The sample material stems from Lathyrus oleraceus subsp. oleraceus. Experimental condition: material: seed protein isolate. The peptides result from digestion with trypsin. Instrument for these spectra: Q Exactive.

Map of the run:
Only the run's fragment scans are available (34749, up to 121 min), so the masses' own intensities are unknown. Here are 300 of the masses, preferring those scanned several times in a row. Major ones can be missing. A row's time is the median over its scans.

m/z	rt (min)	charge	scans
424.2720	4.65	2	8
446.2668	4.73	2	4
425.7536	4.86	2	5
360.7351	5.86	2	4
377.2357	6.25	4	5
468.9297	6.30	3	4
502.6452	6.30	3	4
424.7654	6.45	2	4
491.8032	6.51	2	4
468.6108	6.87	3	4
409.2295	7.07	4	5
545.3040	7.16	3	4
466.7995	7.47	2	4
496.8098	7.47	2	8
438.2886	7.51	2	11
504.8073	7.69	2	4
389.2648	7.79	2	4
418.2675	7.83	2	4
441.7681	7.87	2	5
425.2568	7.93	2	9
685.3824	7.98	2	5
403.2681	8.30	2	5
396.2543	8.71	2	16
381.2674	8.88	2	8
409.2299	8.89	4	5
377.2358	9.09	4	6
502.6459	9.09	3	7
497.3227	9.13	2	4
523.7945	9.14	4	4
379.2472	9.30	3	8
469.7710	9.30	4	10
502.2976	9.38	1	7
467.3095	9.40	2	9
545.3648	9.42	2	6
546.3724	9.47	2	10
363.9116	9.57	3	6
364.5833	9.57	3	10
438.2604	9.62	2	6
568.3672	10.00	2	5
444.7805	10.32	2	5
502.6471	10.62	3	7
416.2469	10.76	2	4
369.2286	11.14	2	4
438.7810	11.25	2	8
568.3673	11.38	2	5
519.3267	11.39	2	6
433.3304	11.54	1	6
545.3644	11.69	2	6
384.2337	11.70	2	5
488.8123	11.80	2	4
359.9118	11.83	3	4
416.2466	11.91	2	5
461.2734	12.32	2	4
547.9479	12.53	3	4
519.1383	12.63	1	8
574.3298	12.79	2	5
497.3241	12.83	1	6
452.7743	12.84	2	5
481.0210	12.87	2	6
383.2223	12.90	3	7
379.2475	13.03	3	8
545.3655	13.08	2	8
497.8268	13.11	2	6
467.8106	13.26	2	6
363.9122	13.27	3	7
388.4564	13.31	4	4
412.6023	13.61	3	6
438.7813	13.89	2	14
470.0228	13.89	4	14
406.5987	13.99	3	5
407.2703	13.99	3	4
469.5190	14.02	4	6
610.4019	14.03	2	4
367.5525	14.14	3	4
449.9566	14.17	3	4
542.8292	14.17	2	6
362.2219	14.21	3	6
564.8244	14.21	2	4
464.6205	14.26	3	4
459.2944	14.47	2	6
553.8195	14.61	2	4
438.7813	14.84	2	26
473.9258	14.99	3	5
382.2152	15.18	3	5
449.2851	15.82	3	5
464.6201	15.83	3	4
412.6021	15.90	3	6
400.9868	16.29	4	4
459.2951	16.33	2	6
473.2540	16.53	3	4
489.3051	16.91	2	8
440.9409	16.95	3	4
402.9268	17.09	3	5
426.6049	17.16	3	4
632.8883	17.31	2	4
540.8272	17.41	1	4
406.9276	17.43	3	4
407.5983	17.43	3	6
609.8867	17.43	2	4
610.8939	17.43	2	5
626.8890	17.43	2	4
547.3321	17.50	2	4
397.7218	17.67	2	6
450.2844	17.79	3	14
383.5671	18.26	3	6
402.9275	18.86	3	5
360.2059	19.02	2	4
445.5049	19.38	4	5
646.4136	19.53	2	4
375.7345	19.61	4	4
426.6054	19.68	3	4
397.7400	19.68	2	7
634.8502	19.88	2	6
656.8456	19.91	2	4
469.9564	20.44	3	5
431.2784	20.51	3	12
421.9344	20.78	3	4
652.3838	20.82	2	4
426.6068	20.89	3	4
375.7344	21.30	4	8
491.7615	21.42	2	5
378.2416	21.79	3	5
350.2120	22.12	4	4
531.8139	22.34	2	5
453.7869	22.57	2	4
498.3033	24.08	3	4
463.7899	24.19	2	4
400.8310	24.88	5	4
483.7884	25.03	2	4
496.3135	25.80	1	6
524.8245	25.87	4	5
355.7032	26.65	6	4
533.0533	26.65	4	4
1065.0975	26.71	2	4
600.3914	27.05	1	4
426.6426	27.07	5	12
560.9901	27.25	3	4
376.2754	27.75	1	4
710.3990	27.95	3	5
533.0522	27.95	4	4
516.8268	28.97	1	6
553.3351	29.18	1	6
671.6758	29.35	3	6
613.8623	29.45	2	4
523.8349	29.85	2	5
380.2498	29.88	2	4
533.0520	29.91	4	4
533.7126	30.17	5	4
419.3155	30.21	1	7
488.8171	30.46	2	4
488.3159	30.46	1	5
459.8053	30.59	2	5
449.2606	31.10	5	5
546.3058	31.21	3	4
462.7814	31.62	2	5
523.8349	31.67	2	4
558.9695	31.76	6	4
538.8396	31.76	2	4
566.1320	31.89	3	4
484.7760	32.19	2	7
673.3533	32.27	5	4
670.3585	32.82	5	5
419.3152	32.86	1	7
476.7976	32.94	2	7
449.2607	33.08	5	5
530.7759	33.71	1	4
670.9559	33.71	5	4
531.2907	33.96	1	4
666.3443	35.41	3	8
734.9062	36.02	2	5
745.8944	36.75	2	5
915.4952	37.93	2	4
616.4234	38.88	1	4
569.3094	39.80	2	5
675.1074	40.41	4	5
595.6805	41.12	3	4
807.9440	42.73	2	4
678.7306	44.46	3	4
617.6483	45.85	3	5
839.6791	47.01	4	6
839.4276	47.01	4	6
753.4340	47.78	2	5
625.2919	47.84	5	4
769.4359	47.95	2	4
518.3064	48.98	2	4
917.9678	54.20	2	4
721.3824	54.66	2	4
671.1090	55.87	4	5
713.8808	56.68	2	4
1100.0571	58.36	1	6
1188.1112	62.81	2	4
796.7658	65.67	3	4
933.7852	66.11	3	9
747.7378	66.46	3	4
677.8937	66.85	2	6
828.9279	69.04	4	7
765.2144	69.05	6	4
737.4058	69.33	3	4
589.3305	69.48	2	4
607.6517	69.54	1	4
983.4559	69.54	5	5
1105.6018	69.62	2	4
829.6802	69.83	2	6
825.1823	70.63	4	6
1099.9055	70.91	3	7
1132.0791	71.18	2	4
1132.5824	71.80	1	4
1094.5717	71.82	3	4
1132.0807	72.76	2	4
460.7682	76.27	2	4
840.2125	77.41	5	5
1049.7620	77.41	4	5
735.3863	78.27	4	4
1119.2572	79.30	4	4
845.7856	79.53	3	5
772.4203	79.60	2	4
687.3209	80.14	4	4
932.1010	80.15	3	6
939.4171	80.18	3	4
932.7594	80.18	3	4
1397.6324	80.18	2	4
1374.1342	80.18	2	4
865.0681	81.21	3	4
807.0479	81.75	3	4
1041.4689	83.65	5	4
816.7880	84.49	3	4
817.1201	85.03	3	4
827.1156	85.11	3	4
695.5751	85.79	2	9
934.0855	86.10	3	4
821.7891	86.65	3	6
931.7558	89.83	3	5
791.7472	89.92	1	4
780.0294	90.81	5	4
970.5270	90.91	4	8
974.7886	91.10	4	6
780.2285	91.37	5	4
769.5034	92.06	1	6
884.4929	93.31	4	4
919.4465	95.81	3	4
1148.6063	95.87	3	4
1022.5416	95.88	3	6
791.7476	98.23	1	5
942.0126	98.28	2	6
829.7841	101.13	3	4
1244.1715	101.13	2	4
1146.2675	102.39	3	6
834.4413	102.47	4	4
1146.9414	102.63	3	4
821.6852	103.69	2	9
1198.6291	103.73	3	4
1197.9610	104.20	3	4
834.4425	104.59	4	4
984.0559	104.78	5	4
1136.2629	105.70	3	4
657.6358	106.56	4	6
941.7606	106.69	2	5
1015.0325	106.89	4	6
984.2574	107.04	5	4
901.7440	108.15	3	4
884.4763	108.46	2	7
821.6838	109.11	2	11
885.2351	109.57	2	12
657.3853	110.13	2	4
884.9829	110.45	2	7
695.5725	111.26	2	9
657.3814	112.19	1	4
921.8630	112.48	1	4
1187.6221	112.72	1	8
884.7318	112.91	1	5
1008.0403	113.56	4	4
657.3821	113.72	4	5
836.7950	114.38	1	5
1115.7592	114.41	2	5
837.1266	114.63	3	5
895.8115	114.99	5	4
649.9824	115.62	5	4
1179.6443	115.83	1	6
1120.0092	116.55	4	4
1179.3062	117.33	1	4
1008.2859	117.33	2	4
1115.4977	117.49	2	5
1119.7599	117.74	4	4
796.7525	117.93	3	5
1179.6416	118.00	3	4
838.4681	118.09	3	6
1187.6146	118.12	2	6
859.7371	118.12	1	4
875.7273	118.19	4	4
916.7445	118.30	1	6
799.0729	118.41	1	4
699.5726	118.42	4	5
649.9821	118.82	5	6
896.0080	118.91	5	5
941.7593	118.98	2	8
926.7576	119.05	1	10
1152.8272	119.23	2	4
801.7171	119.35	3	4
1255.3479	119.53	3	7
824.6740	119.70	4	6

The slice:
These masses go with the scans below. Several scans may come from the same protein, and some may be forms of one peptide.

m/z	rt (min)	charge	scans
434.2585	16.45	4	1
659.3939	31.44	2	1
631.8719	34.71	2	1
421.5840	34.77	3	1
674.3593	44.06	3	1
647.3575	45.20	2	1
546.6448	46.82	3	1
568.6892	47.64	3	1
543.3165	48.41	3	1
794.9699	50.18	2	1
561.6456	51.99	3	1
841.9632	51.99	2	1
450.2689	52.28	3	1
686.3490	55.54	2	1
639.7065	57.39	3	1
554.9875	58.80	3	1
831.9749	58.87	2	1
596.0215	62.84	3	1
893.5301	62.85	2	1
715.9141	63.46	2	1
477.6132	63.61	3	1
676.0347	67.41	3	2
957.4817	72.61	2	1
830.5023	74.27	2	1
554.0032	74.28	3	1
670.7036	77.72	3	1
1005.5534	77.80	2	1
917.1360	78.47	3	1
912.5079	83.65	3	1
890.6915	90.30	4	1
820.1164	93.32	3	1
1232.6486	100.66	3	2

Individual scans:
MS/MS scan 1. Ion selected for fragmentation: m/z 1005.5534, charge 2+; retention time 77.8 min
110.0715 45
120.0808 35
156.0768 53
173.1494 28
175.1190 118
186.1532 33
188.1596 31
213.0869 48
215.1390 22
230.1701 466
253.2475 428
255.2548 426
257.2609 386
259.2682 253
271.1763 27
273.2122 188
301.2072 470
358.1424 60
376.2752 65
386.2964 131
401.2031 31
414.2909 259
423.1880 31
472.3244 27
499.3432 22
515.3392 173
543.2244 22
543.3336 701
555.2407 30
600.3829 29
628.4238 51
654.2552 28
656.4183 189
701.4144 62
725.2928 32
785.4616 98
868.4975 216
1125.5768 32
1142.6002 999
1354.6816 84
Labelled peaks:
  175.1190 y(1) +R
  472.3244 y(4) +ALI
  600.3829 y(6) +GA
  785.4616 y(8) +NA
  1142.6002 y(11) +PME
  1354.6816 y(13) +PD
  301.2072 b(1) +(+229.16)-A
  414.2909 b(2) +I
  543.3336 b(3) +E
  656.4183 b(4) +L
  868.4975 b(6) +PD
  271.1763 y(2)-NH3
  1125.5768 y(11)-NH3
  273.2122 a(1)
  386.2964 a(2)
  515.3392 a(3)
  628.4238 a(4)
  213.0869 int PD
  358.1424 int PME
  543.2244 int PMENA
  230.1701 whole tag
Putative IDs:
  (+229.16)-AIELPDPMENAGAALIR [firm]
From: RuBisCO large subunit-binding protein subunit alpha, chloroplastic (P08926)

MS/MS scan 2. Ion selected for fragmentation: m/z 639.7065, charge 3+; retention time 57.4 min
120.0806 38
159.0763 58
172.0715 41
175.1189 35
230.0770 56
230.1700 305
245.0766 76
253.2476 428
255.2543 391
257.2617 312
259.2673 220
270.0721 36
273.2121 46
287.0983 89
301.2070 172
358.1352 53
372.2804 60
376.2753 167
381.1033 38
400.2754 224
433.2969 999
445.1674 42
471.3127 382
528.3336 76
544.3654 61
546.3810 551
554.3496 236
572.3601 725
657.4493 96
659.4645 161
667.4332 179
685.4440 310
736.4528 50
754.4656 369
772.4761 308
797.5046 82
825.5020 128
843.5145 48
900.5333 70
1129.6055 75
Labelled peaks:
  376.2753 y(1) +K(+229.16)
  433.2969 y(2) +G
  546.3810 y(3) +I
  659.4645 y(4) +L
  301.2070 b(1) +(+229.16)-A
  400.2754 b(2) +V
  471.3127 b(3) +A
  572.3601 b(4) +T
  685.4440 b(5) +I
  772.4761 b(6) +S
  843.5145 b(7) +A
  900.5333 b(8) +G
  1129.6055 b(10) +ND
  554.3496 b(4)-H2O
  667.4332 b(5)-H2O
  754.4656 b(6)-H2O
  825.5020 b(7)-H2O
  273.2121 a(1)
  372.2804 a(2)
  544.3654 a(4)
  657.4493 a(5)
  159.0763 int SA
  172.0715 int GN
  230.0770 int ND
  245.0766 int DE
  287.0983 int GND
  358.1352 int AGND
  230.1700 whole tag
Putative IDs:
  (+229.16)-AVATISAGNDELIGK(+229.16) [firm]
From: RuBisCO large subunit-binding protein subunit alpha, chloroplastic (P08926)

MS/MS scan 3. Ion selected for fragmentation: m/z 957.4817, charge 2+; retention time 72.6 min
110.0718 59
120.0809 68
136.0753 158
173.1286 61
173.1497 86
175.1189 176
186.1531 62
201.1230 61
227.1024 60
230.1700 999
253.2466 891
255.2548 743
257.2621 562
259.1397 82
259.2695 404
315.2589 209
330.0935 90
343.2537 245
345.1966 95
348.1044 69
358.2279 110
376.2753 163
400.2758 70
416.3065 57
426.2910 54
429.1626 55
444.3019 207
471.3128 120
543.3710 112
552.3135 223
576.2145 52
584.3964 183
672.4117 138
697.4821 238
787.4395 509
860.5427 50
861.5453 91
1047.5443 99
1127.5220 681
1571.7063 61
Labelled peaks:
  175.1189 y(1) +R
  552.3135 y(4) +YIT
  1127.5220 y(9)
  1571.7063 y(13)
  343.2537 b(1) +[+229.1629]-L
  444.3019 b(2) +T
  543.3710 b(3) +V
  672.4117 b(4) +E
  787.4395 b(5) +D
  259.1397 y(2)-NH3
  426.2910 b(2)-H2O
  315.2589 a(1)
  416.3065 a(2)
  330.0935 int PC[+45.9877]T-H2O
  348.1044 int PC[+45.9877]T
  576.2145 int PC[+45.9877]TVE
  136.0753 imm. Y
  230.1700 whole tag
Putative IDs:
  [+229.1629]-LTVEDPC[+45.9877]TVEYITR [good]
From: Proteasome subunit alpha type (KIW84_043071, A0A9D5AU69)

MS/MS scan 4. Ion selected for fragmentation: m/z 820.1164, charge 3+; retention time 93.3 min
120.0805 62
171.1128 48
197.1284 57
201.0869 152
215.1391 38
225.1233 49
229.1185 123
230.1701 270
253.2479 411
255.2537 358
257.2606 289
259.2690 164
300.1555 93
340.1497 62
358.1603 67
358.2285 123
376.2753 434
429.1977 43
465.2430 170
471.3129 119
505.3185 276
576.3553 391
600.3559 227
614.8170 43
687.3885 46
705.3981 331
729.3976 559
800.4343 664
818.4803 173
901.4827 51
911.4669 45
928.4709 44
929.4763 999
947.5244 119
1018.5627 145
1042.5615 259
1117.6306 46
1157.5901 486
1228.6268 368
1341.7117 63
Labelled peaks:
  376.2753 y(1) +K(+229.16)
  505.3185 y(2) +E
  576.3553 y(3) +A
  705.3981 y(4) +E
  818.4803 y(5) +I
  947.5244 y(6) +E
  1018.5627 y(7) +A
  1117.6306 y(8) +V
  358.2285 b(1) +(+229.16)-Q
  471.3129 b(2) +L
  600.3559 b(3) +E
  729.3976 b(4) +E
  800.4343 b(5) +A
  929.4763 b(6) +E
  1042.5615 b(7) +I
  1157.5901 b(8) +D
  1228.6268 b(9) +A
  1341.7117 b(10) +I
  687.3885 y(4)-H2O
  911.4669 b(6)-H2O
  901.4827 a(6)
  171.1128 int VA
  201.0869 int EA
  229.1185 int ID
  300.1555 int IDA
  340.1497 int EID-H2O
  358.1603 int EID
  429.1977 int AEID
  230.1701 whole tag
Putative IDs:
  (+229.16)-QLEEAEIDAIVAEIEAEK(+229.16) [firm]
From: Proteasome subunit alpha type (KIW84_043071, A0A9D5AU69)

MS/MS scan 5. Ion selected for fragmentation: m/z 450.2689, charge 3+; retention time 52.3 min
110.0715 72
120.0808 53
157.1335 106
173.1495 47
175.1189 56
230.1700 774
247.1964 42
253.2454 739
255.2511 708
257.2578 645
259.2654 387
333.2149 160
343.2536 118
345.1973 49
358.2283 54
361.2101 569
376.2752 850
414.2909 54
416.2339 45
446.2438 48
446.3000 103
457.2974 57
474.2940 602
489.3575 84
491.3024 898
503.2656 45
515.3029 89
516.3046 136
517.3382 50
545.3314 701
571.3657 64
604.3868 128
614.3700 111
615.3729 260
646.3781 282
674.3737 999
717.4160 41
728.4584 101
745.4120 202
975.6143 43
Labelled peaks:
  376.2752 y(1) +K(+229.16)
  491.3024 y(2) +D
  604.3868 y(3) +I
  361.2101 b(1) +(+229.16)-M
  474.2940 b(2) +I
  545.3314 b(3) +A
  674.3737 b(4) +E
  745.4120 b(5) +A
  333.2149 a(1)
  446.3000 a(2)
  517.3382 a(3)
  646.3781 a(4)
  717.4160 a(5)
  230.1700 whole tag
Putative IDs:
  (+229.16)-MIAEAIDK(+229.16) [firm]
From: RuBisCO large subunit-binding protein subunit alpha, chloroplastic (P08926)

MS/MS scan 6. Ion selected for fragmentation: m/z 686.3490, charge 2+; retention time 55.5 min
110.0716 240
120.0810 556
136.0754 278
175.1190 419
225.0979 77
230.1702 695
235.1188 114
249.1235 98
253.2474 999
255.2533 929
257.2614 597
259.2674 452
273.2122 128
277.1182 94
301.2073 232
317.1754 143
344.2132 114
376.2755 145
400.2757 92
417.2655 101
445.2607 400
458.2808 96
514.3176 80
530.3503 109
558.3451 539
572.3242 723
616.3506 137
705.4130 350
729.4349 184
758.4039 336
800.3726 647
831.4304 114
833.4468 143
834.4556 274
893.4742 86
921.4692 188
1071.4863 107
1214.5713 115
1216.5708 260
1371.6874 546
Labelled peaks:
  175.1190 y(1) +R
  800.3726 y(5)
  1071.4863 y(8) +VGD
  301.2073 b(1) +(+229.16)-A
  400.2757 b(2) +V
  572.3242 b(4) +GD
  758.4039 b(5) +W
  921.4692 b(6) +Y
  273.2122 a(1)
  893.4742 a(6)
  1371.6874 parent
  120.0810 imm. F
  136.0754 imm. Y
  230.1702 whole tag
Putative IDs:
  (+229.16)-AVGDWYFER [firm]
From: Pectin acetylesterase (KIW84_043262, A0A9D4XHF5)

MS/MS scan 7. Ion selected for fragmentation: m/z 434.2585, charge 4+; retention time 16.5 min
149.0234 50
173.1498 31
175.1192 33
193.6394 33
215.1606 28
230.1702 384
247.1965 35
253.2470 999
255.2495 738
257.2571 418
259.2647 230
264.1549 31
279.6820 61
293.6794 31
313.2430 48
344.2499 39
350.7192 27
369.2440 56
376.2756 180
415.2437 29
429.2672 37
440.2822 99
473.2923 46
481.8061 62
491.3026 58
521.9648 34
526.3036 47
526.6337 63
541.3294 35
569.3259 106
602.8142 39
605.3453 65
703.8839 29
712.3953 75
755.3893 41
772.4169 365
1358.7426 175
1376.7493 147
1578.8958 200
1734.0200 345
Labelled peaks:
  376.2756 y(1) +K(+229.16)
  491.3026 y(2) +D
  605.3453 y(3) +N
  481.8061 y(4)^2 +K(+229.16)
  193.6394 b(1)^2 +(+229.16)-R
  293.6794 b(3)^2 +AE
  772.4169 b(5) +AD
  415.2437 b(7)^3 +K(+229.16)N
  1358.7426 b(8) +D
  473.2923 y(2)-H2O
  440.2822 b(2)-NH3
  569.3259 b(3)-NH3
  755.3893 b(5)-NH3
  1734.0200 parent
  230.1702 whole tag
Putative IDs:
  (+229.16)-RAEADK(+229.16)NDK(+229.16) [firm]
From: Heat shock protein 83 (KIW84_033455, A0A9D4Y1D3)

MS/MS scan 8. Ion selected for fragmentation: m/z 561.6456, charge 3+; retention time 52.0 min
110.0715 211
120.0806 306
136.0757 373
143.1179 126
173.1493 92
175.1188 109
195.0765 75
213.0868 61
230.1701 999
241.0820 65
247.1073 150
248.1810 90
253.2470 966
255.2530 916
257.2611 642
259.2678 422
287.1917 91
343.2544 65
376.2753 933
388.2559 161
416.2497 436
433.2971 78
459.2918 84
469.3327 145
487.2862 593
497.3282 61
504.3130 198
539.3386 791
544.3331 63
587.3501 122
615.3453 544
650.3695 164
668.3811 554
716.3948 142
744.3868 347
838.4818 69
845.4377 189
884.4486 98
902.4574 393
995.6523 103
Labelled peaks:
  376.2753 y(1) +K(+229.16)
  539.3386 y(2) +Y
  668.3811 y(3) +E
  838.4818 y(5) +GI
  416.2497 b(1) +(+229.16)-W
  487.2862 b(2) +A
  615.3453 b(3) +Q
  744.3868 b(4) +E
  845.4377 b(5) +T
  902.4574 b(6) +G
  650.3695 y(3)-H2O
  884.4486 b(6)-H2O
  388.2559 a(1)
  459.2918 a(2)
  587.3501 a(3)
  716.3948 a(4)
  136.0757 imm. Y
  230.1701 whole tag
Putative IDs:
  (+229.16)-WAQETGIEYK(+229.16) [firm]
From: Long chain acyl-CoA synthetase 8 (KIW84_053074, A0A9D4WRR2)

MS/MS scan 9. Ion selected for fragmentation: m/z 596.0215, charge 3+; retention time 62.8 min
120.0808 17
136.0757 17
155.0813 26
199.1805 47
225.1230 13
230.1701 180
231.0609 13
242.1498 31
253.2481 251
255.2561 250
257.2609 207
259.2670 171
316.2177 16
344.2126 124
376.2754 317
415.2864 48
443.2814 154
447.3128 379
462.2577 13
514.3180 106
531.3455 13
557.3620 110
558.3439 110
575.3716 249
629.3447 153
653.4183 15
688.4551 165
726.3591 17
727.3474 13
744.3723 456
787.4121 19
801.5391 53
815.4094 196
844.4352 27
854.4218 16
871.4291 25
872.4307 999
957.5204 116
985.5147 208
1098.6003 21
Labelled peaks:
  376.2754 y(1) +K(+229.16)
  447.3128 y(2) +A
  575.3716 y(3) +Q
  688.4551 y(4) +L
  801.5391 y(5) +I
  344.2126 b(1) +(+229.16)-N
  443.2814 b(2) +V
  514.3180 b(3) +A
  629.3447 b(4) +D
  744.3723 b(5) +D
  815.4094 b(6) +A
  872.4307 b(7) +G
  985.5147 b(8) +I
  1098.6003 b(9) +I
  557.3620 y(3)-H2O
  558.3439 y(3)-NH3
  726.3591 b(5)-H2O
  727.3474 b(5)-NH3
  854.4218 b(7)-H2O
  316.2177 a(1)
  415.2864 a(2)
  787.4121 a(6)
  844.4352 a(7)
  957.5204 a(8)
  231.0609 int DD
  242.1498 int LQ
  230.1701 whole tag
Putative IDs:
  (+229.16)-NVADDAGIILQAK(+229.16) [firm]
From: Prefoldin subunit 5 (KIW84_066300, A0A9D4WFD6)

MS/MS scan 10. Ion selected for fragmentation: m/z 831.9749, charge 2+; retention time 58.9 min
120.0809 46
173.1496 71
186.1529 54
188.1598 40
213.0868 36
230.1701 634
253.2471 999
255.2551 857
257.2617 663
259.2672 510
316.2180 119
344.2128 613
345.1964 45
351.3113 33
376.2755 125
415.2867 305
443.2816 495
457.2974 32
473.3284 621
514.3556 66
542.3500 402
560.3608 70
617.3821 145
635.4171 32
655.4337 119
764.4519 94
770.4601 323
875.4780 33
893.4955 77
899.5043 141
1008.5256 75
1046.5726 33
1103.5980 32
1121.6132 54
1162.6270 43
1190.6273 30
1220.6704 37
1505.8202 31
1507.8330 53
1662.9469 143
Labelled peaks:
  376.2755 y(1) +K(+229.16)
  473.3284 y(2) +P
  560.3608 y(3) +S
  617.3821 y(4) +G
  764.4519 y(5) +F
  893.4955 y(6) +E
  1008.5256 y(7) +D
  1121.6132 y(8) +L
  1220.6704 y(9) +V
  344.2128 b(1) +(+229.16)-N
  443.2816 b(2) +V
  542.3500 b(3) +V
  655.4337 b(4) +L
  770.4601 b(5) +D
  899.5043 b(6) +E
  1046.5726 b(7) +F
  1103.5980 b(8) +G
  1190.6273 b(9) +S
  875.4780 y(6)-H2O
  316.2180 a(1)
  415.2867 a(2)
  514.3556 a(3)
  1162.6270 a(9)
  1662.9469 parent
  120.0809 imm. F
  230.1701 whole tag
Putative IDs:
  (+229.16)-NVVLDEFGSPK(+229.16) [firm]
From: RuBisCO large subunit-binding protein subunit alpha, chloroplastic (P08926)

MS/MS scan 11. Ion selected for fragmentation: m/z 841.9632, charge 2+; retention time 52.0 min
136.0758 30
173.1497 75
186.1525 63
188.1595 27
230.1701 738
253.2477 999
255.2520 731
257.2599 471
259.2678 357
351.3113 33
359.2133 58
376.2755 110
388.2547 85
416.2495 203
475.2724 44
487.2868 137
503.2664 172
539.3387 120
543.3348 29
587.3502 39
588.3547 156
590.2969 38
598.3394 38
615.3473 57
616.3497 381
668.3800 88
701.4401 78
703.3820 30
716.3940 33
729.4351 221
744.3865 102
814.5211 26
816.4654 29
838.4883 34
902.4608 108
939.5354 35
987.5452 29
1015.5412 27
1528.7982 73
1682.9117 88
The same neutral mass as scan 8, in a different charge state and at about the same time. The peaks in common include scan 8's b(2), b(3), b(4), b(6), y(1), y(2), y(3) and y(5).
Labelled peaks:
  376.2755 y(1) +K(+229.16)
  539.3387 y(2) +Y
  668.3800 y(3) +E
  838.4883 y(5) +GI
  939.5354 y(6) +T
  416.2495 b(1) +(+229.16)-W
  487.2868 b(2) +A
  615.3473 b(3) +Q
  744.3865 b(4) +E
  902.4608 b(6) +TG
  1015.5412 b(7) +I
  388.2547 a(1)
  587.3502 a(3)
  716.3940 a(4)
  987.5452 a(7)
  1682.9117 parent
  136.0758 imm. Y
  230.1701 whole tag
Putative IDs:
  (+229.16)-WAQETGIEYK(+229.16) [firm]
From: Long chain acyl-CoA synthetase 8 (KIW84_053074, A0A9D4WRR2)

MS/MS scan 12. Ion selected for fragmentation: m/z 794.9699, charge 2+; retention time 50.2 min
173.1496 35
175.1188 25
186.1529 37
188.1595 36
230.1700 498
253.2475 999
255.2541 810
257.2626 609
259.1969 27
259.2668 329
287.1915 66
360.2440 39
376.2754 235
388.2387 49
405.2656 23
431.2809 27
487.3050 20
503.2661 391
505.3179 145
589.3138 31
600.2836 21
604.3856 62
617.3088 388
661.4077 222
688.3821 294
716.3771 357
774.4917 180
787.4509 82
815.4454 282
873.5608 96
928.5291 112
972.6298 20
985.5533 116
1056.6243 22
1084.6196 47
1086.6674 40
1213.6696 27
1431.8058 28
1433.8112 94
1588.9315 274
Labelled peaks:
  376.2754 y(1) +K(+229.16)
  505.3179 y(2) +E
  604.3856 y(3) +V
  661.4077 y(4) +G
  774.4917 y(5) +L
  873.5608 y(6) +V
  972.6298 y(7) +V
  1086.6674 y(8) +N
  287.1915 b(1) +(+229.16)-G
  388.2387 b(2) +T
  503.2661 b(3) +D
  617.3088 b(4) +N
  716.3771 b(5) +V
  815.4454 b(6) +V
  928.5291 b(7) +L
  985.5533 b(8) +G
  1084.6196 b(9) +V
  1213.6696 b(10) +E
  487.3050 y(2)-H2O
  600.2836 b(4)-NH3
  259.1969 a(1)
  360.2440 a(2)
  589.3138 a(4)
  688.3821 a(5)
  787.4509 a(6)
  1056.6243 a(9)
  1588.9315 parent
  230.1700 whole tag
Putative IDs:
  (+229.16)-GTDNVVLGVEK(+229.16) [firm]
From: Proteasome subunit alpha type (KIW84_043071, A0A9D5AU69)

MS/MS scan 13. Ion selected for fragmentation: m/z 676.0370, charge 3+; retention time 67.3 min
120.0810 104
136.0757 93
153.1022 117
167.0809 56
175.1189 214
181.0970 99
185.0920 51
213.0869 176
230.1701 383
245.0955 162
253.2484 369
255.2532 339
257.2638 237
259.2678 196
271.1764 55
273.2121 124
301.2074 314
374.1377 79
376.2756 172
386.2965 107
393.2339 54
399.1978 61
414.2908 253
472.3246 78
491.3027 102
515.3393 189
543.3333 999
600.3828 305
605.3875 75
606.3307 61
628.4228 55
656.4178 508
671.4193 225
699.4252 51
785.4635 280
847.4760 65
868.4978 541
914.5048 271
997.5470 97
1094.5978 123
Against scan 1, this peptide measures about 16.00 Da heavier. The peaks in common include scan 1's b(2), b(3), b(4), b(6), y(1), y(4), y(6) and y(8).
Labelled peaks:
  175.1189 y(1) +R
  472.3246 y(4) +ALI
  600.3828 y(6) +GA
  671.4193 y(7) +A
  785.4635 y(8) +N
  393.2339 y(8)^2
  914.5048 y(9) +E
  301.2074 b(1) +(+229.16)-A
  414.2908 b(2) +I
  543.3333 b(3) +E
  656.4178 b(4) +L
  868.4978 b(6) +PD
  271.1764 y(2)-NH3
  997.5470 y(10)-CH4SO
  1094.5978 y(11)-CH4SO
  273.2121 a(1)
  386.2965 a(2)
  515.3393 a(3)
  628.4228 a(4)
  185.0920 int PD-CO
  213.0869 int PD
  245.0955 int PM(+15.99)
  374.1377 int PM(+15.99)E
  230.1701 whole tag
Putative IDs:
  (+229.16)-AIELPDPM(+15.99)ENAGAALIR [firm]
From: RuBisCO large subunit-binding protein subunit alpha, chloroplastic (P08926)

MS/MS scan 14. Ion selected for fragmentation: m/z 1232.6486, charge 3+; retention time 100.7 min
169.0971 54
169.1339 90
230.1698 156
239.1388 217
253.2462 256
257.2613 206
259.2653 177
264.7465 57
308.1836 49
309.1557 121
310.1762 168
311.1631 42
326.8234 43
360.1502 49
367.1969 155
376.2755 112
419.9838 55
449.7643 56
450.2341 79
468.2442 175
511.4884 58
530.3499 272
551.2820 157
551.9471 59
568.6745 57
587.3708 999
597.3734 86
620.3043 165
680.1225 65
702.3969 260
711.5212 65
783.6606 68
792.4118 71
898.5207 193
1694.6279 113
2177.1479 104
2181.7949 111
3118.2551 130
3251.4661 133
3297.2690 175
Labelled peaks: none made
Putative IDs: no peptide assigned

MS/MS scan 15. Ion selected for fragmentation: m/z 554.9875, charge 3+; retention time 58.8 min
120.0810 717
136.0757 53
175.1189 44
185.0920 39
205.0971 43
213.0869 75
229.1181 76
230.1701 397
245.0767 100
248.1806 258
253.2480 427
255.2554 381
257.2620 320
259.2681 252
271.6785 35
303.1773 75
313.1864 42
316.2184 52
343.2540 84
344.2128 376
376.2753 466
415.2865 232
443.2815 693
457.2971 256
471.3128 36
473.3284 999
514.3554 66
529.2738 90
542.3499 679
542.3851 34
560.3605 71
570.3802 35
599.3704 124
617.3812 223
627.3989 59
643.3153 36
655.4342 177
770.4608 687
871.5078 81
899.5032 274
The same neutral mass as scan 10, at another charge and at about the same time. Recurring here: scan 10's b(3), b(4), b(5), b(6), y(1), y(2), y(3) and y(4).
Labelled peaks:
  376.2753 y(1) +K(+229.16)
  473.3284 y(2) +P
  560.3605 y(3) +S
  617.3812 y(4) +G
  344.2128 b(1) +(+229.16)-N
  443.2815 b(2) +V
  542.3499 b(3) +V
  655.4342 b(4) +L
  770.4608 b(5) +D
  899.5032 b(6) +E
  271.6785 y(3)-H2O^2
  599.3704 y(4)-H2O
  316.2184 a(1)
  415.2865 a(2)
  514.3554 a(3)
  871.5078 a(6)
  185.0920 int SP
  205.0971 int FG
  229.1181 int LD
  245.0767 int DE
  120.0810 imm. F
  230.1701 whole tag
Putative IDs:
  (+229.16)-NVVLDEFGSPK(+229.16) [firm]
From: RuBisCO large subunit-binding protein subunit alpha, chloroplastic (P08926)

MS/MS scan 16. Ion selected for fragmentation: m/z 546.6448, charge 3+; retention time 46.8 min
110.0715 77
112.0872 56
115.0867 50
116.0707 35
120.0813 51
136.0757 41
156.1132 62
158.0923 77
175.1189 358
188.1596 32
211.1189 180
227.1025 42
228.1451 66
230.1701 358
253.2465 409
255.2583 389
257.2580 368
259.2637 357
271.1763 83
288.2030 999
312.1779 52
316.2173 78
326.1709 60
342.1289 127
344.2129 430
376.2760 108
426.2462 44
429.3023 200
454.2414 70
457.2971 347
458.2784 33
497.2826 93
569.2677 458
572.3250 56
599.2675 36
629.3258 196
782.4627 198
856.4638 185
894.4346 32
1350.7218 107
Labelled peaks:
  175.1189 y(1) +R
  288.2030 y(2) +L
  629.3258 y(5) +PED
  856.4638 y(7) +AR
  344.2129 b(1) +(+229.16)-N
  457.2971 b(2) +L
  782.4627 b(5) +PLD
  1350.7218 b(10)
  158.0923 y(1)-NH3
  271.1763 y(2)-NH3
  316.2173 a(1)
  429.3023 a(2)
  227.1025 int PE
  228.1451 int AR
  326.1709 int PLD
  342.1289 int PED
  454.2414 int ARPE
  112.0872 imm. R-NH3
  230.1701 whole tag
Putative IDs:
  (+229.16)-NLPLDARPEDLR [firm]
From: Serine/arginine-rich SC35-like splicing factor scl28 (KIW84_041059, A0A9D4XAI9)

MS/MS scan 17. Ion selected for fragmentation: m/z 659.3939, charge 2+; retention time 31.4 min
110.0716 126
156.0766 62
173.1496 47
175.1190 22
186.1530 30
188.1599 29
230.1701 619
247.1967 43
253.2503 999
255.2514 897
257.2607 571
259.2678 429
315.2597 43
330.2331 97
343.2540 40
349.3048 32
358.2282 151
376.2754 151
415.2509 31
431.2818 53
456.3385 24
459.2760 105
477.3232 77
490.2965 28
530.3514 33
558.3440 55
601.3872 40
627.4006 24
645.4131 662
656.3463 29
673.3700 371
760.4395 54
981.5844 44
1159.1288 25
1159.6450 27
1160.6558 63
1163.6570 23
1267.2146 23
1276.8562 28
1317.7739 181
Labelled peaks:
  376.2754 y(1) +K(+229.16)
  477.3232 y(2) +T
  645.4131 y(4) +PA
  760.4395 y(5) +D
  358.2282 b(1) +(+229.16)-Q
  459.2760 b(2) +T
  558.3440 b(3) +V
  673.3700 b(4) +D
  627.4006 y(4)-H2O
  656.3463 b(4)-NH3
  330.2331 a(1)
  431.2818 a(2)
  530.3514 a(3)
  1317.7739 parent
  230.1701 whole tag
Putative IDs:
  (+229.16)-QTVDPATK(+229.16) [firm]
From: Uncharacterized protein (KIW84_064528, A0A9D4WAG0)

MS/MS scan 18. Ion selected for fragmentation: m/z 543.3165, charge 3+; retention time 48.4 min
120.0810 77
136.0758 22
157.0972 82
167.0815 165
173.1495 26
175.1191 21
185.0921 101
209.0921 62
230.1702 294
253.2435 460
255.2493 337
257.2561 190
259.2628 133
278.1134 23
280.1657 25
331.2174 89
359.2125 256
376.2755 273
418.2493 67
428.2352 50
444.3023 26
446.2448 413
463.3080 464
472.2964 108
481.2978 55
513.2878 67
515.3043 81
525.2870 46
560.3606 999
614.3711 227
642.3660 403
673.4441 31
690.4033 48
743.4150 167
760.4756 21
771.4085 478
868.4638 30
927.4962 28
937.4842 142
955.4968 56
Labelled peaks:
  376.2755 y(1) +K(+229.16)
  463.3080 y(2) +S
  560.3606 y(3) +P
  673.4441 y(4) +L
  760.4756 y(5) +S
  359.2125 b(1) +(+229.16)-E
  446.2448 b(2) +S
  642.3660 b(4) +PV
  771.4085 b(5) +E
  868.4638 b(6) +P
  955.4968 b(7) +S
  428.2352 b(2)-H2O
  525.2870 b(3)-H2O
  937.4842 b(7)-H2O
  331.2174 a(1)
  418.2493 a(2)
  515.3043 a(3)
  614.3711 a(4)
  743.4150 a(5)
  927.4962 a(7)
  157.0972 int SP-CO
  167.0815 int SP-H2O
  185.0921 int SP
  230.1702 whole tag
Putative IDs:
  (+229.16)-ESPVEPSLPSK(+229.16) [firm]
From: Long chain acyl-CoA synthetase 8 (KIW84_053074, A0A9D4WRR2)

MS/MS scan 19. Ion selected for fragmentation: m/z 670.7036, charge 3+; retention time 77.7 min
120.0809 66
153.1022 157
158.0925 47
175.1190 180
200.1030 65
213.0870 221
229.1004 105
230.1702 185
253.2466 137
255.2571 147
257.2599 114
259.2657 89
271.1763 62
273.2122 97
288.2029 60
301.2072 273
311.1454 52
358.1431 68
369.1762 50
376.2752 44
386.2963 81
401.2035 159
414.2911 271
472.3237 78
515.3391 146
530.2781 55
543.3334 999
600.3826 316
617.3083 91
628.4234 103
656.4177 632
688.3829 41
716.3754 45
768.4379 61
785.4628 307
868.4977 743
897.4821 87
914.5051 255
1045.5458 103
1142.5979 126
Same neutral mass as scan 1, in a different charge state and at about the same time. Shared peaks include that scan's b(3), b(4), b(6), y(1), y(4), y(6), y(8) and y(11).
Labelled peaks:
  175.1190 y(1) +R
  288.2029 y(2) +I
  472.3237 y(4) +AL
  600.3826 y(6) +GA
  785.4628 y(8) +NA
  914.5051 y(9) +E
  1045.5458 y(10) +M
  1142.5979 y(11) +P
  301.2072 b(1) +(+229.16)-A
  414.2911 b(2) +I
  543.3334 b(3) +E
  656.4177 b(4) +L
  868.4977 b(6) +PD
  158.0925 y(1)-NH3
  271.1763 y(2)-NH3
  768.4379 y(8)-NH3
  897.4821 y(9)-NH3
  273.2122 a(1)
  386.2963 a(2)
  515.3391 a(3)
  628.4234 a(4)
  200.1030 int AGA
  213.0870 int PD
  229.1004 int PM
  358.1431 int PME
  230.1702 whole tag
Putative IDs:
  (+229.16)-AIELPDPMENAGAALIR [firm]
From: RuBisCO large subunit-binding protein subunit alpha, chloroplastic (P08926)

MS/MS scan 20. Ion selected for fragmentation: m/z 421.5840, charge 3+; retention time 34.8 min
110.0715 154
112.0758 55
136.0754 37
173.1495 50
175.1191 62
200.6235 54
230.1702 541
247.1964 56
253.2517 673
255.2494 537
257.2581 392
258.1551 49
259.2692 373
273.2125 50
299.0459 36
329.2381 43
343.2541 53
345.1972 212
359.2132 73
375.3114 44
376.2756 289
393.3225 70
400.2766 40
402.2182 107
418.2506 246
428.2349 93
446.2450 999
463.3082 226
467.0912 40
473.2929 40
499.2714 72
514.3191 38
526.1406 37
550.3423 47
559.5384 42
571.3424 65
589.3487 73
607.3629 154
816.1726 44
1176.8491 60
Labelled peaks:
  376.2756 y(1) +K(+229.16)
  463.3082 y(2) +S
  550.3423 y(3) +S
  607.3629 y(4) +G
  345.1972 b(1) +(+229.16)-D
  446.2450 b(2) +T
  589.3487 y(4)-H2O
  428.2349 b(2)-H2O
  418.2506 a(2)
  230.1702 whole tag
Putative IDs:
  (+229.16)-DTPLGSSK(+229.16) [firm]
From: Pectin acetylesterase (KIW84_043262, A0A9D4XHF5)

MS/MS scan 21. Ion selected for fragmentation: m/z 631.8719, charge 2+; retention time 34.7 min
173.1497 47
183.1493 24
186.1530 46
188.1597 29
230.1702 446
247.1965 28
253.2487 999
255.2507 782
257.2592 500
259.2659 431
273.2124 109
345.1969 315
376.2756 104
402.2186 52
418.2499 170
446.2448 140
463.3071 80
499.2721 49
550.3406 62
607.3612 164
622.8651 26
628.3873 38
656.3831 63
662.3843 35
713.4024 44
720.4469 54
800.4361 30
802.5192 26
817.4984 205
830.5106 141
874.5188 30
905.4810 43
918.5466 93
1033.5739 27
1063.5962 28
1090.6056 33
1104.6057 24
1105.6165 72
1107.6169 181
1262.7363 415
Same neutral mass as scan 20, in a different charge state and at about the same time. Shared peaks include scan 20's b(1), b(2), y(1), y(2), y(3) and y(4).
Labelled peaks:
  376.2756 y(1) +K(+229.16)
  463.3071 y(2) +S
  550.3406 y(3) +S
  607.3612 y(4) +G
  720.4469 y(5) +L
  817.4984 y(6) +P
  918.5466 y(7) +T
  345.1969 b(1) +(+229.16)-D
  446.2448 b(2) +T
  656.3831 b(4) +PL
  713.4024 b(5) +G
  800.4361 b(6) +S
  418.2499 a(2)
  628.3873 a(4)
  622.8651 parent-H2O^2
  1262.7363 parent
  230.1702 whole tag
Putative IDs:
  (+229.16)-DTPLGSSK(+229.16) [firm]
From: Pectin acetylesterase (KIW84_043262, A0A9D4XHF5)

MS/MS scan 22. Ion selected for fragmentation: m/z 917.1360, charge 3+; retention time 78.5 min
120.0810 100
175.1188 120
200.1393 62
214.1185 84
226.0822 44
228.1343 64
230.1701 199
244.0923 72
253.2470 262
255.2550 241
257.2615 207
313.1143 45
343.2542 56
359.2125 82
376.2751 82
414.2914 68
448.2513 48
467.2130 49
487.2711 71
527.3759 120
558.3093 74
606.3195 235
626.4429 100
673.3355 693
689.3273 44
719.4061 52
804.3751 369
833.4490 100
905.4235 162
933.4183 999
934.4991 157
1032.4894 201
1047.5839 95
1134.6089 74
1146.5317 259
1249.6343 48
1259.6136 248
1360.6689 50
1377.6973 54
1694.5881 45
Labelled peaks:
  175.1188 y(1) +R
  448.2513 y(4) +ATT
  606.3195 y(6) +GT
  719.4061 y(7) +I
  833.4490 y(8) +N
  934.4991 y(9) +T
  1047.5839 y(10) +L
  1134.6089 y(11) +S
  1249.6343 y(12) +D
  1377.6973 y(13) +Q
  359.2125 b(1) +(+229.16)-E
  487.2711 b(2) +Q
  558.3093 b(3) +A
  673.3355 b(4) +D
  804.3751 b(5) +M
  933.4183 b(6) +E
  1032.4894 b(7) +V
  1146.5317 b(8) +N
  1259.6136 b(9) +L
  1360.6689 y(13)-NH3
  905.4235 a(6)
  200.1393 int NL-CO
  214.1185 int VN
  228.1343 int NL
  244.0923 int QD
  230.1701 whole tag
Putative IDs:
  (+229.16)-EQADMEVNLLQDSLTNIGTATTR [firm]
From: Prefoldin subunit 5 (KIW84_066300, A0A9D4WFD6)

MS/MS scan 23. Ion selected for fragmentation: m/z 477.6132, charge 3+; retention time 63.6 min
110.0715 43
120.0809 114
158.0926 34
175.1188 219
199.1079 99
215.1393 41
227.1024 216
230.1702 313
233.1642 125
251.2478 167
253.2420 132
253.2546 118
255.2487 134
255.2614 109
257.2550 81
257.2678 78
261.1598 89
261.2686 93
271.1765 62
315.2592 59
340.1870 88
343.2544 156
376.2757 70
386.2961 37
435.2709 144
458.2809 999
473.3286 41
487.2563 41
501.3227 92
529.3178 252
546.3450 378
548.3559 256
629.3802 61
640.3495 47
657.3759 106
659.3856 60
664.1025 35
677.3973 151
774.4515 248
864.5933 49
Labelled peaks:
  175.1188 y(1) +R
  435.2709 y(3) +FI
  548.3559 y(4) +L
  677.3973 y(5) +E
  774.4515 y(6) +P
  343.2544 b(1) +(+229.16)-L
  458.2809 b(2) +D
  529.3178 b(3) +A
  657.3759 b(4) +Q
  158.0926 y(1)-NH3
  271.1765 y(2)-NH3
  659.3856 y(5)-H2O
  640.3495 b(4)-NH3
  315.2592 a(1)
  501.3227 a(3)
  629.3802 a(4)
  199.1079 int PE-CO
  227.1024 int PE
  233.1642 int LF-CO
  261.1598 int LF
  340.1870 int PEL
  487.2563 int PELF
  120.0809 imm. F
  230.1702 whole tag
Putative IDs:
  (+229.16)-LDAQPELFIR [firm]
From: Heat shock protein 83 (KIW84_033455, A0A9D4Y1D3)

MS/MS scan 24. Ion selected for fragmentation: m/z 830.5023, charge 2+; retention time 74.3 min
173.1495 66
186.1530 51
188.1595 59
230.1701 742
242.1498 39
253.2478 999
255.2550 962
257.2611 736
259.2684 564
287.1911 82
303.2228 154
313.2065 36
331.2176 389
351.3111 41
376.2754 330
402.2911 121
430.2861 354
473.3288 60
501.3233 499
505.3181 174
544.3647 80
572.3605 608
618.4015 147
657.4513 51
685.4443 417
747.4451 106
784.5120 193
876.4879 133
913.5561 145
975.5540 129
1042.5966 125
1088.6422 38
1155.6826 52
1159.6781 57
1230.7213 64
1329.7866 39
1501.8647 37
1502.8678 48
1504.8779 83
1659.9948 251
Labelled peaks:
  376.2754 y(1) +K(+229.16)
  505.3181 y(2) +E
  618.4015 y(3) +L
  747.4451 y(4) +E
  876.4879 y(5) +E
  975.5540 y(6) +V
  1088.6422 y(7) +L
  1159.6781 y(8) +A
  1230.7213 y(9) +A
  1329.7866 y(10) +V
  331.2176 b(1) +(+229.16)-T
  430.2861 b(2) +V
  501.3233 b(3) +A
  572.3605 b(4) +A
  685.4443 b(5) +L
  784.5120 b(6) +V
  913.5561 b(7) +E
  1042.5966 b(8) +E
  1155.6826 b(9) +L
  303.2228 a(1)
  402.2911 a(2)
  473.3288 a(3)
  544.3647 a(4)
  657.4513 a(5)
  1659.9948 parent
  242.1498 int VAA
  230.1701 whole tag
Putative IDs:
  (+229.16)-TVAALVEELEK(+229.16) [firm]
From: RuBisCO large subunit-binding protein subunit alpha, chloroplastic (P08926)

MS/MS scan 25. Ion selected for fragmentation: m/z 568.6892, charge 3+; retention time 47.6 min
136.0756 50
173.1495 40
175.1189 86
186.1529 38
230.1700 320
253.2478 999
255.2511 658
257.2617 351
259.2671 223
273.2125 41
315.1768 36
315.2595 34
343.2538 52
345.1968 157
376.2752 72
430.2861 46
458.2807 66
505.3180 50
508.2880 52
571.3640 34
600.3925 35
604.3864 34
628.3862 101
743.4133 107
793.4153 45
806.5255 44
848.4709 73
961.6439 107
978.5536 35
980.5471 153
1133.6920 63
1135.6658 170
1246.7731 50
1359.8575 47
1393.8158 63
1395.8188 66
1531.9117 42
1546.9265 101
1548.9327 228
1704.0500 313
Labelled peaks:
  376.2752 y(1) +K(+229.16)
  505.3180 y(2) +E
  604.3864 y(3) +V
  961.6439 y(4) +K(+229.16)
  1133.6920 y(6) +GD
  1246.7731 y(7) +L
  1359.8575 y(8) +I
  345.1968 b(1) +(+229.16)-D
  458.2807 b(2) +I
  571.3640 b(3) +L
  628.3862 b(4) +G
  743.4133 b(5) +D
  430.2861 a(2)
  600.3925 a(4)
  1704.0500 parent
  230.1700 whole tag
Putative IDs:
  (+229.16)-DILGDK(+229.16)VEK(+229.16) [firm]
From: Heat shock protein 83 (KIW84_033455, A0A9D4Y1D3)

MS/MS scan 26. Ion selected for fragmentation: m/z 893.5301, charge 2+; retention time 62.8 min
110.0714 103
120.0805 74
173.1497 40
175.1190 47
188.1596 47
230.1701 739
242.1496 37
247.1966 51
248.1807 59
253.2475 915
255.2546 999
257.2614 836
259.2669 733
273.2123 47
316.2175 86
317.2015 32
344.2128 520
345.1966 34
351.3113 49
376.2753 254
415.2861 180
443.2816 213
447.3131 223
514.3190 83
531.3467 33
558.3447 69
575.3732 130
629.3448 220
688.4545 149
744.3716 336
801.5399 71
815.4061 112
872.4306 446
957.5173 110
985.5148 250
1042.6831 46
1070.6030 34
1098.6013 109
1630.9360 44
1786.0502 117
Same neutral mass as scan 9, in a different charge state and at about the same time. The peaks in common include scan 9's b(7), b(8), b(9), y(1), y(2), y(3), y(4) and y(5).
Labelled peaks:
  376.2753 y(1) +K(+229.16)
  447.3131 y(2) +A
  575.3732 y(3) +Q
  688.4545 y(4) +L
  801.5399 y(5) +I
  1042.6831 y(8) +AGI
  344.2128 b(1) +(+229.16)-N
  443.2816 b(2) +V
  514.3190 b(3) +A
  629.3448 b(4) +D
  744.3716 b(5) +D
  815.4061 b(6) +A
  872.4306 b(7) +G
  985.5148 b(8) +I
  1098.6013 b(9) +I
  558.3447 y(3)-NH3
  316.2175 a(1)
  415.2861 a(2)
  957.5173 a(8)
  1070.6030 a(9)
  1786.0502 parent
  242.1496 int LQ
  230.1701 whole tag
Putative IDs:
  (+229.16)-NVADDAGIILQAK(+229.16) [firm]
From: Prefoldin subunit 5 (KIW84_066300, A0A9D4WFD6)

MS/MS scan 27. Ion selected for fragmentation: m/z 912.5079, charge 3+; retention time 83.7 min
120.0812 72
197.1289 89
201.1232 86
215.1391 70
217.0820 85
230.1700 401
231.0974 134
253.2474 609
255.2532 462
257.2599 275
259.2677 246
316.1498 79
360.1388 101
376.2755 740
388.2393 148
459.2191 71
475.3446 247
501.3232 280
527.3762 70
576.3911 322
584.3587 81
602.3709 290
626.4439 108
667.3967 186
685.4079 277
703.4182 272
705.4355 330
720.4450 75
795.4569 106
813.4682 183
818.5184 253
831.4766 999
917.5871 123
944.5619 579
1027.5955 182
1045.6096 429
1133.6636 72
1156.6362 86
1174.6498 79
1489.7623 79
Labelled peaks:
  376.2755 y(1) +K(+229.16)
  475.3446 y(2) +V
  576.3911 y(3) +T
  705.4355 y(4) +E
  818.5184 y(5) +I
  917.5871 y(6) +V
  1133.6636 y(8) +SE
  388.2393 b(2) +(+229.16)-SA
  501.3232 b(3) +L
  602.3709 b(4) +T
  703.4182 b(5) +T
  831.4766 b(6) +Q
  944.5619 b(7) +I
  1045.6096 b(8) +T
  1174.6498 b(9) +E
  1489.7623 b(12) +EAD
  584.3587 b(4)-H2O
  685.4079 b(5)-H2O
  813.4682 b(6)-H2O
  1027.5955 b(8)-H2O
  1156.6362 b(9)-H2O
  197.1289 int LT-H2O
  201.1232 int IS
  215.1391 int LT
  217.0820 int SE
  231.0974 int TE
  316.1498 int DIS
  360.1388 int TEE
  230.1700 whole tag
Putative IDs:
  (+229.16)-SALTTQITEEADISEVIETVK(+229.16) [firm]
From: W2 domain-containing protein (KIW84_033421, A0A9D4XVS8)

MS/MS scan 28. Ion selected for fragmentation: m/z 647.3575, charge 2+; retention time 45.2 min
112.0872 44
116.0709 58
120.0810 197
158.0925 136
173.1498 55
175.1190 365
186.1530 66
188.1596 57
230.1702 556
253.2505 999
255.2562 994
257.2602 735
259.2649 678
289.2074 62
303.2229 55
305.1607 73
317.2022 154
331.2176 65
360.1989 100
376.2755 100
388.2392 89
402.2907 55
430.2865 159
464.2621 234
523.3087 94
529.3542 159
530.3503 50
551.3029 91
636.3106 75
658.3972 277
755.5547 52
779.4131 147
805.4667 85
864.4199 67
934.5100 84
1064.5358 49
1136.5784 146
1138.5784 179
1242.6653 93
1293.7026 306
Labelled peaks:
  175.1190 y(1) +R
  360.1989 y(3) +NA
  636.3106 y(5) +FE
  864.4199 y(7) +VE
  317.2022 b(1) +(+229.16)-S
  430.2865 b(2) +I
  529.3542 b(3) +V
  658.3972 b(4) +E
  805.4667 b(5) +F
  934.5100 b(6) +E
  158.0925 y(1)-NH3
  289.2074 a(1)
  402.2907 a(2)
  1293.7026 parent
  112.0872 imm. R-NH3
  120.0810 imm. F
  230.1702 whole tag
Putative IDs:
  (+229.16)-SIVEFENAR [firm]
From: RuBisCO large subunit-binding protein subunit alpha, chloroplastic (P08926)

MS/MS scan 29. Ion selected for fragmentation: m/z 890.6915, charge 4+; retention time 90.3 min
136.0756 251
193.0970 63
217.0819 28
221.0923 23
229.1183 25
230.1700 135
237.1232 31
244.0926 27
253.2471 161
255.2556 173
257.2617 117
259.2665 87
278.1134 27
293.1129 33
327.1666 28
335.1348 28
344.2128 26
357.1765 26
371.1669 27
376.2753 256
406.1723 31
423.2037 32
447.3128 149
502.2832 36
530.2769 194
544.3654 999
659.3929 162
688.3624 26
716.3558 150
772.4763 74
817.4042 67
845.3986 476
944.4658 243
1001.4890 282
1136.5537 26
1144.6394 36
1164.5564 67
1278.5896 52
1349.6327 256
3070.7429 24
Labelled peaks:
  376.2753 y(1) +K(+229.16)
  447.3128 y(2) +A
  544.3654 y(3) +P
  659.3929 y(4) +D
  772.4763 y(5) +I
  1144.6394 y(9)
  344.2128 b(1) +(+229.16)-N
  530.2769 b(3) +GE
  716.3558 b(4) +W
  845.3986 b(5) +E
  944.4658 b(6) +V
  1001.4890 b(7) +G
  1164.5564 b(8) +Y
  1278.5896 b(9) +N
  1349.6327 b(10) +A
  502.2832 a(3)
  688.3624 a(4)
  817.4042 a(5)
  1136.5537 a(8)
  193.0970 int GY-CO
  217.0819 int TD
  221.0923 int GY
  229.1183 int EV
  244.0926 int EN
  278.1134 int YN
  293.1129 int YE
  335.1348 int GYN
  357.1765 int ENL
  406.1723 int GYNA
  136.0756 imm. Y
  230.1700 whole tag
Putative IDs:
  (+229.16)-NGEWEVGYNAMTDTYENLVESGVIDPAK(+229.16) [firm]
From: RuBisCO large subunit-binding protein subunit alpha, chloroplastic (P08926)

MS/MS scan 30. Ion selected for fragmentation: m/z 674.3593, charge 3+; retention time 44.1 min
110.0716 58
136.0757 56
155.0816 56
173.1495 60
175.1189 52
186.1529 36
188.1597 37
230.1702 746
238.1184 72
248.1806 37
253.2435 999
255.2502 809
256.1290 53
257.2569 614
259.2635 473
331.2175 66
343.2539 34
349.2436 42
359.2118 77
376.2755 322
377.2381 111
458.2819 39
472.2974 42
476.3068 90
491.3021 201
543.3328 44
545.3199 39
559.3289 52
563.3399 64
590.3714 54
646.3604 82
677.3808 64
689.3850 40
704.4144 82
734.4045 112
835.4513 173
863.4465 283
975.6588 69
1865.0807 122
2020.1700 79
Labelled peaks:
  376.2755 y(1) +K(+229.16)
  491.3021 y(2) +D
  590.3714 y(3) +V
  704.4144 y(4) +N
  377.2381 b(1) +(+229.16)-F
  476.3068 b(2) +V
  563.3399 b(3) +S
  677.3808 b(4) +N
  734.4045 b(5) +G
  863.4465 b(6) +E
  349.2436 a(1)
  835.4513 a(6)
  238.1184 int PGT-H2O
  256.1290 int PGT
  230.1702 whole tag
Putative IDs:
  (+229.16)-FVSNGEPGTAQNVDK(+229.16) [firm]
From: Peroxisomal biogenesis factor (KIW84_033723, A0A9D4XWM4)

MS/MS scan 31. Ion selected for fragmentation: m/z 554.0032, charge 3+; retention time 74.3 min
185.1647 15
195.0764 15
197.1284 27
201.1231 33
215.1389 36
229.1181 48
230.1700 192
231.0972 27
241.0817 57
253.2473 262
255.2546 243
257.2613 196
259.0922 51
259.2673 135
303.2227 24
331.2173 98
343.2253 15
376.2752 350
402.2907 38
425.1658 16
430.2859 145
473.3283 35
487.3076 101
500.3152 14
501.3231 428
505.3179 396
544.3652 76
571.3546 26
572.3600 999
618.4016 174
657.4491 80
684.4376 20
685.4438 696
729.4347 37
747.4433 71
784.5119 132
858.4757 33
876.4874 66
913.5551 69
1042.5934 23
The same neutral mass as scan 24, in a different charge state and at about the same time. The peaks in common include scan 24's b(6), b(7), b(8), y(1), y(2), y(3), y(4) and y(5).
Labelled peaks:
  376.2752 y(1) +K(+229.16)
  505.3179 y(2) +E
  618.4016 y(3) +L
  747.4433 y(4) +E
  876.4874 y(5) +E
  331.2173 b(1) +(+229.16)-T
  430.2859 b(2) +V
  501.3231 b(3) +A
  572.3600 b(4) +A
  685.4438 b(5) +L
  784.5119 b(6) +V
  913.5551 b(7) +E
  1042.5934 b(8) +E
  487.3076 y(2)-H2O
  729.4347 y(4)-H2O
  858.4757 y(5)-H2O
  303.2227 a(1)
  402.2907 a(2)
  473.3283 a(3)
  544.3652 a(4)
  657.4491 a(5)
  201.1231 int VE-CO
  229.1181 int VE
  231.0972 int EE-CO
  241.0817 int EE-H2O
  259.0922 int EE
  230.1700 whole tag
Putative IDs:
  (+229.16)-TVAALVEELEK(+229.16) [firm]
From: RuBisCO large subunit-binding protein subunit alpha, chloroplastic (P08926)

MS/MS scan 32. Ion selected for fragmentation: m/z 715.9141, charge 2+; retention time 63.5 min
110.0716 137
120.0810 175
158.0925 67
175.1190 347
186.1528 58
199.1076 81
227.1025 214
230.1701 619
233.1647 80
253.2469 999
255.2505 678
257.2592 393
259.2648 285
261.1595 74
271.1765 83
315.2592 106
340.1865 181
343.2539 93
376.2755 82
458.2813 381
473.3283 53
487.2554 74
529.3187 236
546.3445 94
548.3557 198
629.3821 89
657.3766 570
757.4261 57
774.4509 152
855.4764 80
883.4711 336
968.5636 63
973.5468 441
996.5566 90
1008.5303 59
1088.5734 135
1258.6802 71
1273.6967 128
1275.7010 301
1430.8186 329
Same neutral mass as scan 23, in a different charge state and at about the same time. Shared peaks include scan 23's b(1), b(2), b(3), b(4), y(1), y(4) and y(6).
Labelled peaks:
  175.1190 y(1) +R
  548.3557 y(4) +LFI
  774.4509 y(6) +PE
  973.5468 y(8) +AQ
  1088.5734 y(9) +D
  343.2539 b(1) +(+229.16)-L
  458.2813 b(2) +D
  529.3187 b(3) +A
  657.3766 b(4) +Q
  883.4711 b(6) +PE
  996.5566 b(7) +L
  158.0925 y(1)-NH3
  271.1765 y(2)-NH3
  757.4261 y(6)-NH3
  315.2592 a(1)
  629.3821 a(4)
  855.4764 a(6)
  968.5636 a(7)
  1430.8186 parent
  340.1865 int PEL
  487.2554 int PELF
  120.0810 imm. F
  230.1701 whole tag
Putative IDs:
  (+229.16)-LDAQPELFIR [firm]
From: Heat shock protein 83 (KIW84_033455, A0A9D4Y1D3)

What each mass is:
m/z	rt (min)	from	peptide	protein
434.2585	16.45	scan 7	(+229.16)-RAEADK(+229.16)NDK(+229.16)	Heat shock protein 83 (A0A9D4Y1D3)
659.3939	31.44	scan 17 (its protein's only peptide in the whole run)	(+229.16)-QTVDPATK(+229.16)	Uncharacterized protein (A0A9D4WAG0) (rests on one peptide)
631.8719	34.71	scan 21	(+229.16)-DTPLGSSK(+229.16)	Pectin acetylesterase (A0A9D4XHF5)
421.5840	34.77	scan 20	(+229.16)-DTPLGSSK(+229.16)	Pectin acetylesterase (A0A9D4XHF5)
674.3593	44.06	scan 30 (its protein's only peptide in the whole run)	(+229.16)-FVSNGEPGTAQNVDK(+229.16)	Peroxisomal biogenesis factor (A0A9D4XWM4) (rests on one peptide)
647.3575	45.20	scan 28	(+229.16)-SIVEFENAR	RuBisCO large subunit-binding protein subunit alpha, chloroplastic (P08926)
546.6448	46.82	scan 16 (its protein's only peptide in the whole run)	(+229.16)-NLPLDARPEDLR	Serine/arginine-rich SC35-like splicing factor scl28 (A0A9D4XAI9) (rests on one peptide)
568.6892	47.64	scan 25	(+229.16)-DILGDK(+229.16)VEK(+229.16)	Heat shock protein 83 (A0A9D4Y1D3)
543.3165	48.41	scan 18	(+229.16)-ESPVEPSLPSK(+229.16)	Long chain acyl-CoA synthetase 8 (A0A9D4WRR2)
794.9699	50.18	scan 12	(+229.16)-GTDNVVLGVEK(+229.16)	Proteasome subunit alpha type (A0A9D5AU69)
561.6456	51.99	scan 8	(+229.16)-WAQETGIEYK(+229.16)	Long chain acyl-CoA synthetase 8 (A0A9D4WRR2)
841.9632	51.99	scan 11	(+229.16)-WAQETGIEYK(+229.16)	Long chain acyl-CoA synthetase 8 (A0A9D4WRR2)
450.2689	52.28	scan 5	(+229.16)-MIAEAIDK(+229.16)	RuBisCO large subunit-binding protein subunit alpha, chloroplastic (P08926)
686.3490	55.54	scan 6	(+229.16)-AVGDWYFER	Pectin acetylesterase (A0A9D4XHF5)
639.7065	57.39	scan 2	(+229.16)-AVATISAGNDELIGK(+229.16)	RuBisCO large subunit-binding protein subunit alpha, chloroplastic (P08926)
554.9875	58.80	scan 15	(+229.16)-NVVLDEFGSPK(+229.16)	RuBisCO large subunit-binding protein subunit alpha, chloroplastic (P08926)
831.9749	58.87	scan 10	(+229.16)-NVVLDEFGSPK(+229.16)	RuBisCO large subunit-binding protein subunit alpha, chloroplastic (P08926)
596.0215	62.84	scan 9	(+229.16)-NVADDAGIILQAK(+229.16)	Prefoldin subunit 5 (A0A9D4WFD6)
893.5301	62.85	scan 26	(+229.16)-NVADDAGIILQAK(+229.16)	Prefoldin subunit 5 (A0A9D4WFD6)
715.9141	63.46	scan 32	(+229.16)-LDAQPELFIR	Heat shock protein 83 (A0A9D4Y1D3)
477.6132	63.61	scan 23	(+229.16)-LDAQPELFIR	Heat shock protein 83 (A0A9D4Y1D3)
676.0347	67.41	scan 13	(+229.16)-AIELPDPM(+15.99)ENAGAALIR	RuBisCO large subunit-binding protein subunit alpha, chloroplastic (P08926)
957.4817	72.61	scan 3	[+229.1629]-LTVEDPC[+45.9877]TVEYITR	Proteasome subunit alpha type (A0A9D5AU69)
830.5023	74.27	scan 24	(+229.16)-TVAALVEELEK(+229.16)	RuBisCO large subunit-binding protein subunit alpha, chloroplastic (P08926)
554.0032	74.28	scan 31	(+229.16)-TVAALVEELEK(+229.16)	RuBisCO large subunit-binding protein subunit alpha, chloroplastic (P08926)
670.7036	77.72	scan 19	(+229.16)-AIELPDPMENAGAALIR	RuBisCO large subunit-binding protein subunit alpha, chloroplastic (P08926)
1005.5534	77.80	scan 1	(+229.16)-AIELPDPMENAGAALIR	RuBisCO large subunit-binding protein subunit alpha, chloroplastic (P08926)
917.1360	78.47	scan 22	(+229.16)-EQADMEVNLLQDSLTNIGTATTR	Prefoldin subunit 5 (A0A9D4WFD6)
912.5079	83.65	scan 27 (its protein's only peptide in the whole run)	(+229.16)-SALTTQITEEADISEVIETVK(+229.16)	W2 domain-containing protein (A0A9D4XVS8) (rests on one peptide)
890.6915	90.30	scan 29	(+229.16)-NGEWEVGYNAMTDTYENLVESGVIDPAK(+229.16)	RuBisCO large subunit-binding protein subunit alpha, chloroplastic (P08926)
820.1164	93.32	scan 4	(+229.16)-QLEEAEIDAIVAEIEAEK(+229.16)	Proteasome subunit alpha type (A0A9D5AU69)
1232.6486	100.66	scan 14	no label	-

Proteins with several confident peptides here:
- Scans 1, 2, 5, 10, 13, 15, 19, 24, 28, 29 and 31: 7 peptides of RuBisCO large subunit-binding protein subunit alpha, chloroplastic (P08926). These scans cover residues 83-93, 104-120, 168-178, 191-213, 256-264 and 518-545 of its 587 residues.
- Scans 3, 4 and 12: 3 peptides of Proteasome subunit alpha type (KIW84_043071, A0A9D5AU69). These scans cover residues 38-48, 97-110 and 218-235 of its 249 residues.
- Scans 6, 20 and 21: 2 peptides of Pectin acetylesterase (KIW84_043262, A0A9D4XHF5). These scans cover residues 85-92 and 363-371 of its 393 residues.
- Scans 7, 23, 25 and 32: 3 peptides of Heat shock protein 83 (KIW84_033455, A0A9D4Y1D3). These scans cover residues 57-66, 548-556 and 620-628 of its 698 residues.
- Scans 8, 11 and 18: 2 peptides of Long chain acyl-CoA synthetase 8 (KIW84_053074, A0A9D4WRR2). These scans cover residues 269-279 and 642-651 of its 726 residues.
- Scans 9, 22 and 26: 2 peptides of Prefoldin subunit 5 (KIW84_066300, A0A9D4WFD6). These scans cover residues 26-48 and 132-144 of its 152 residues.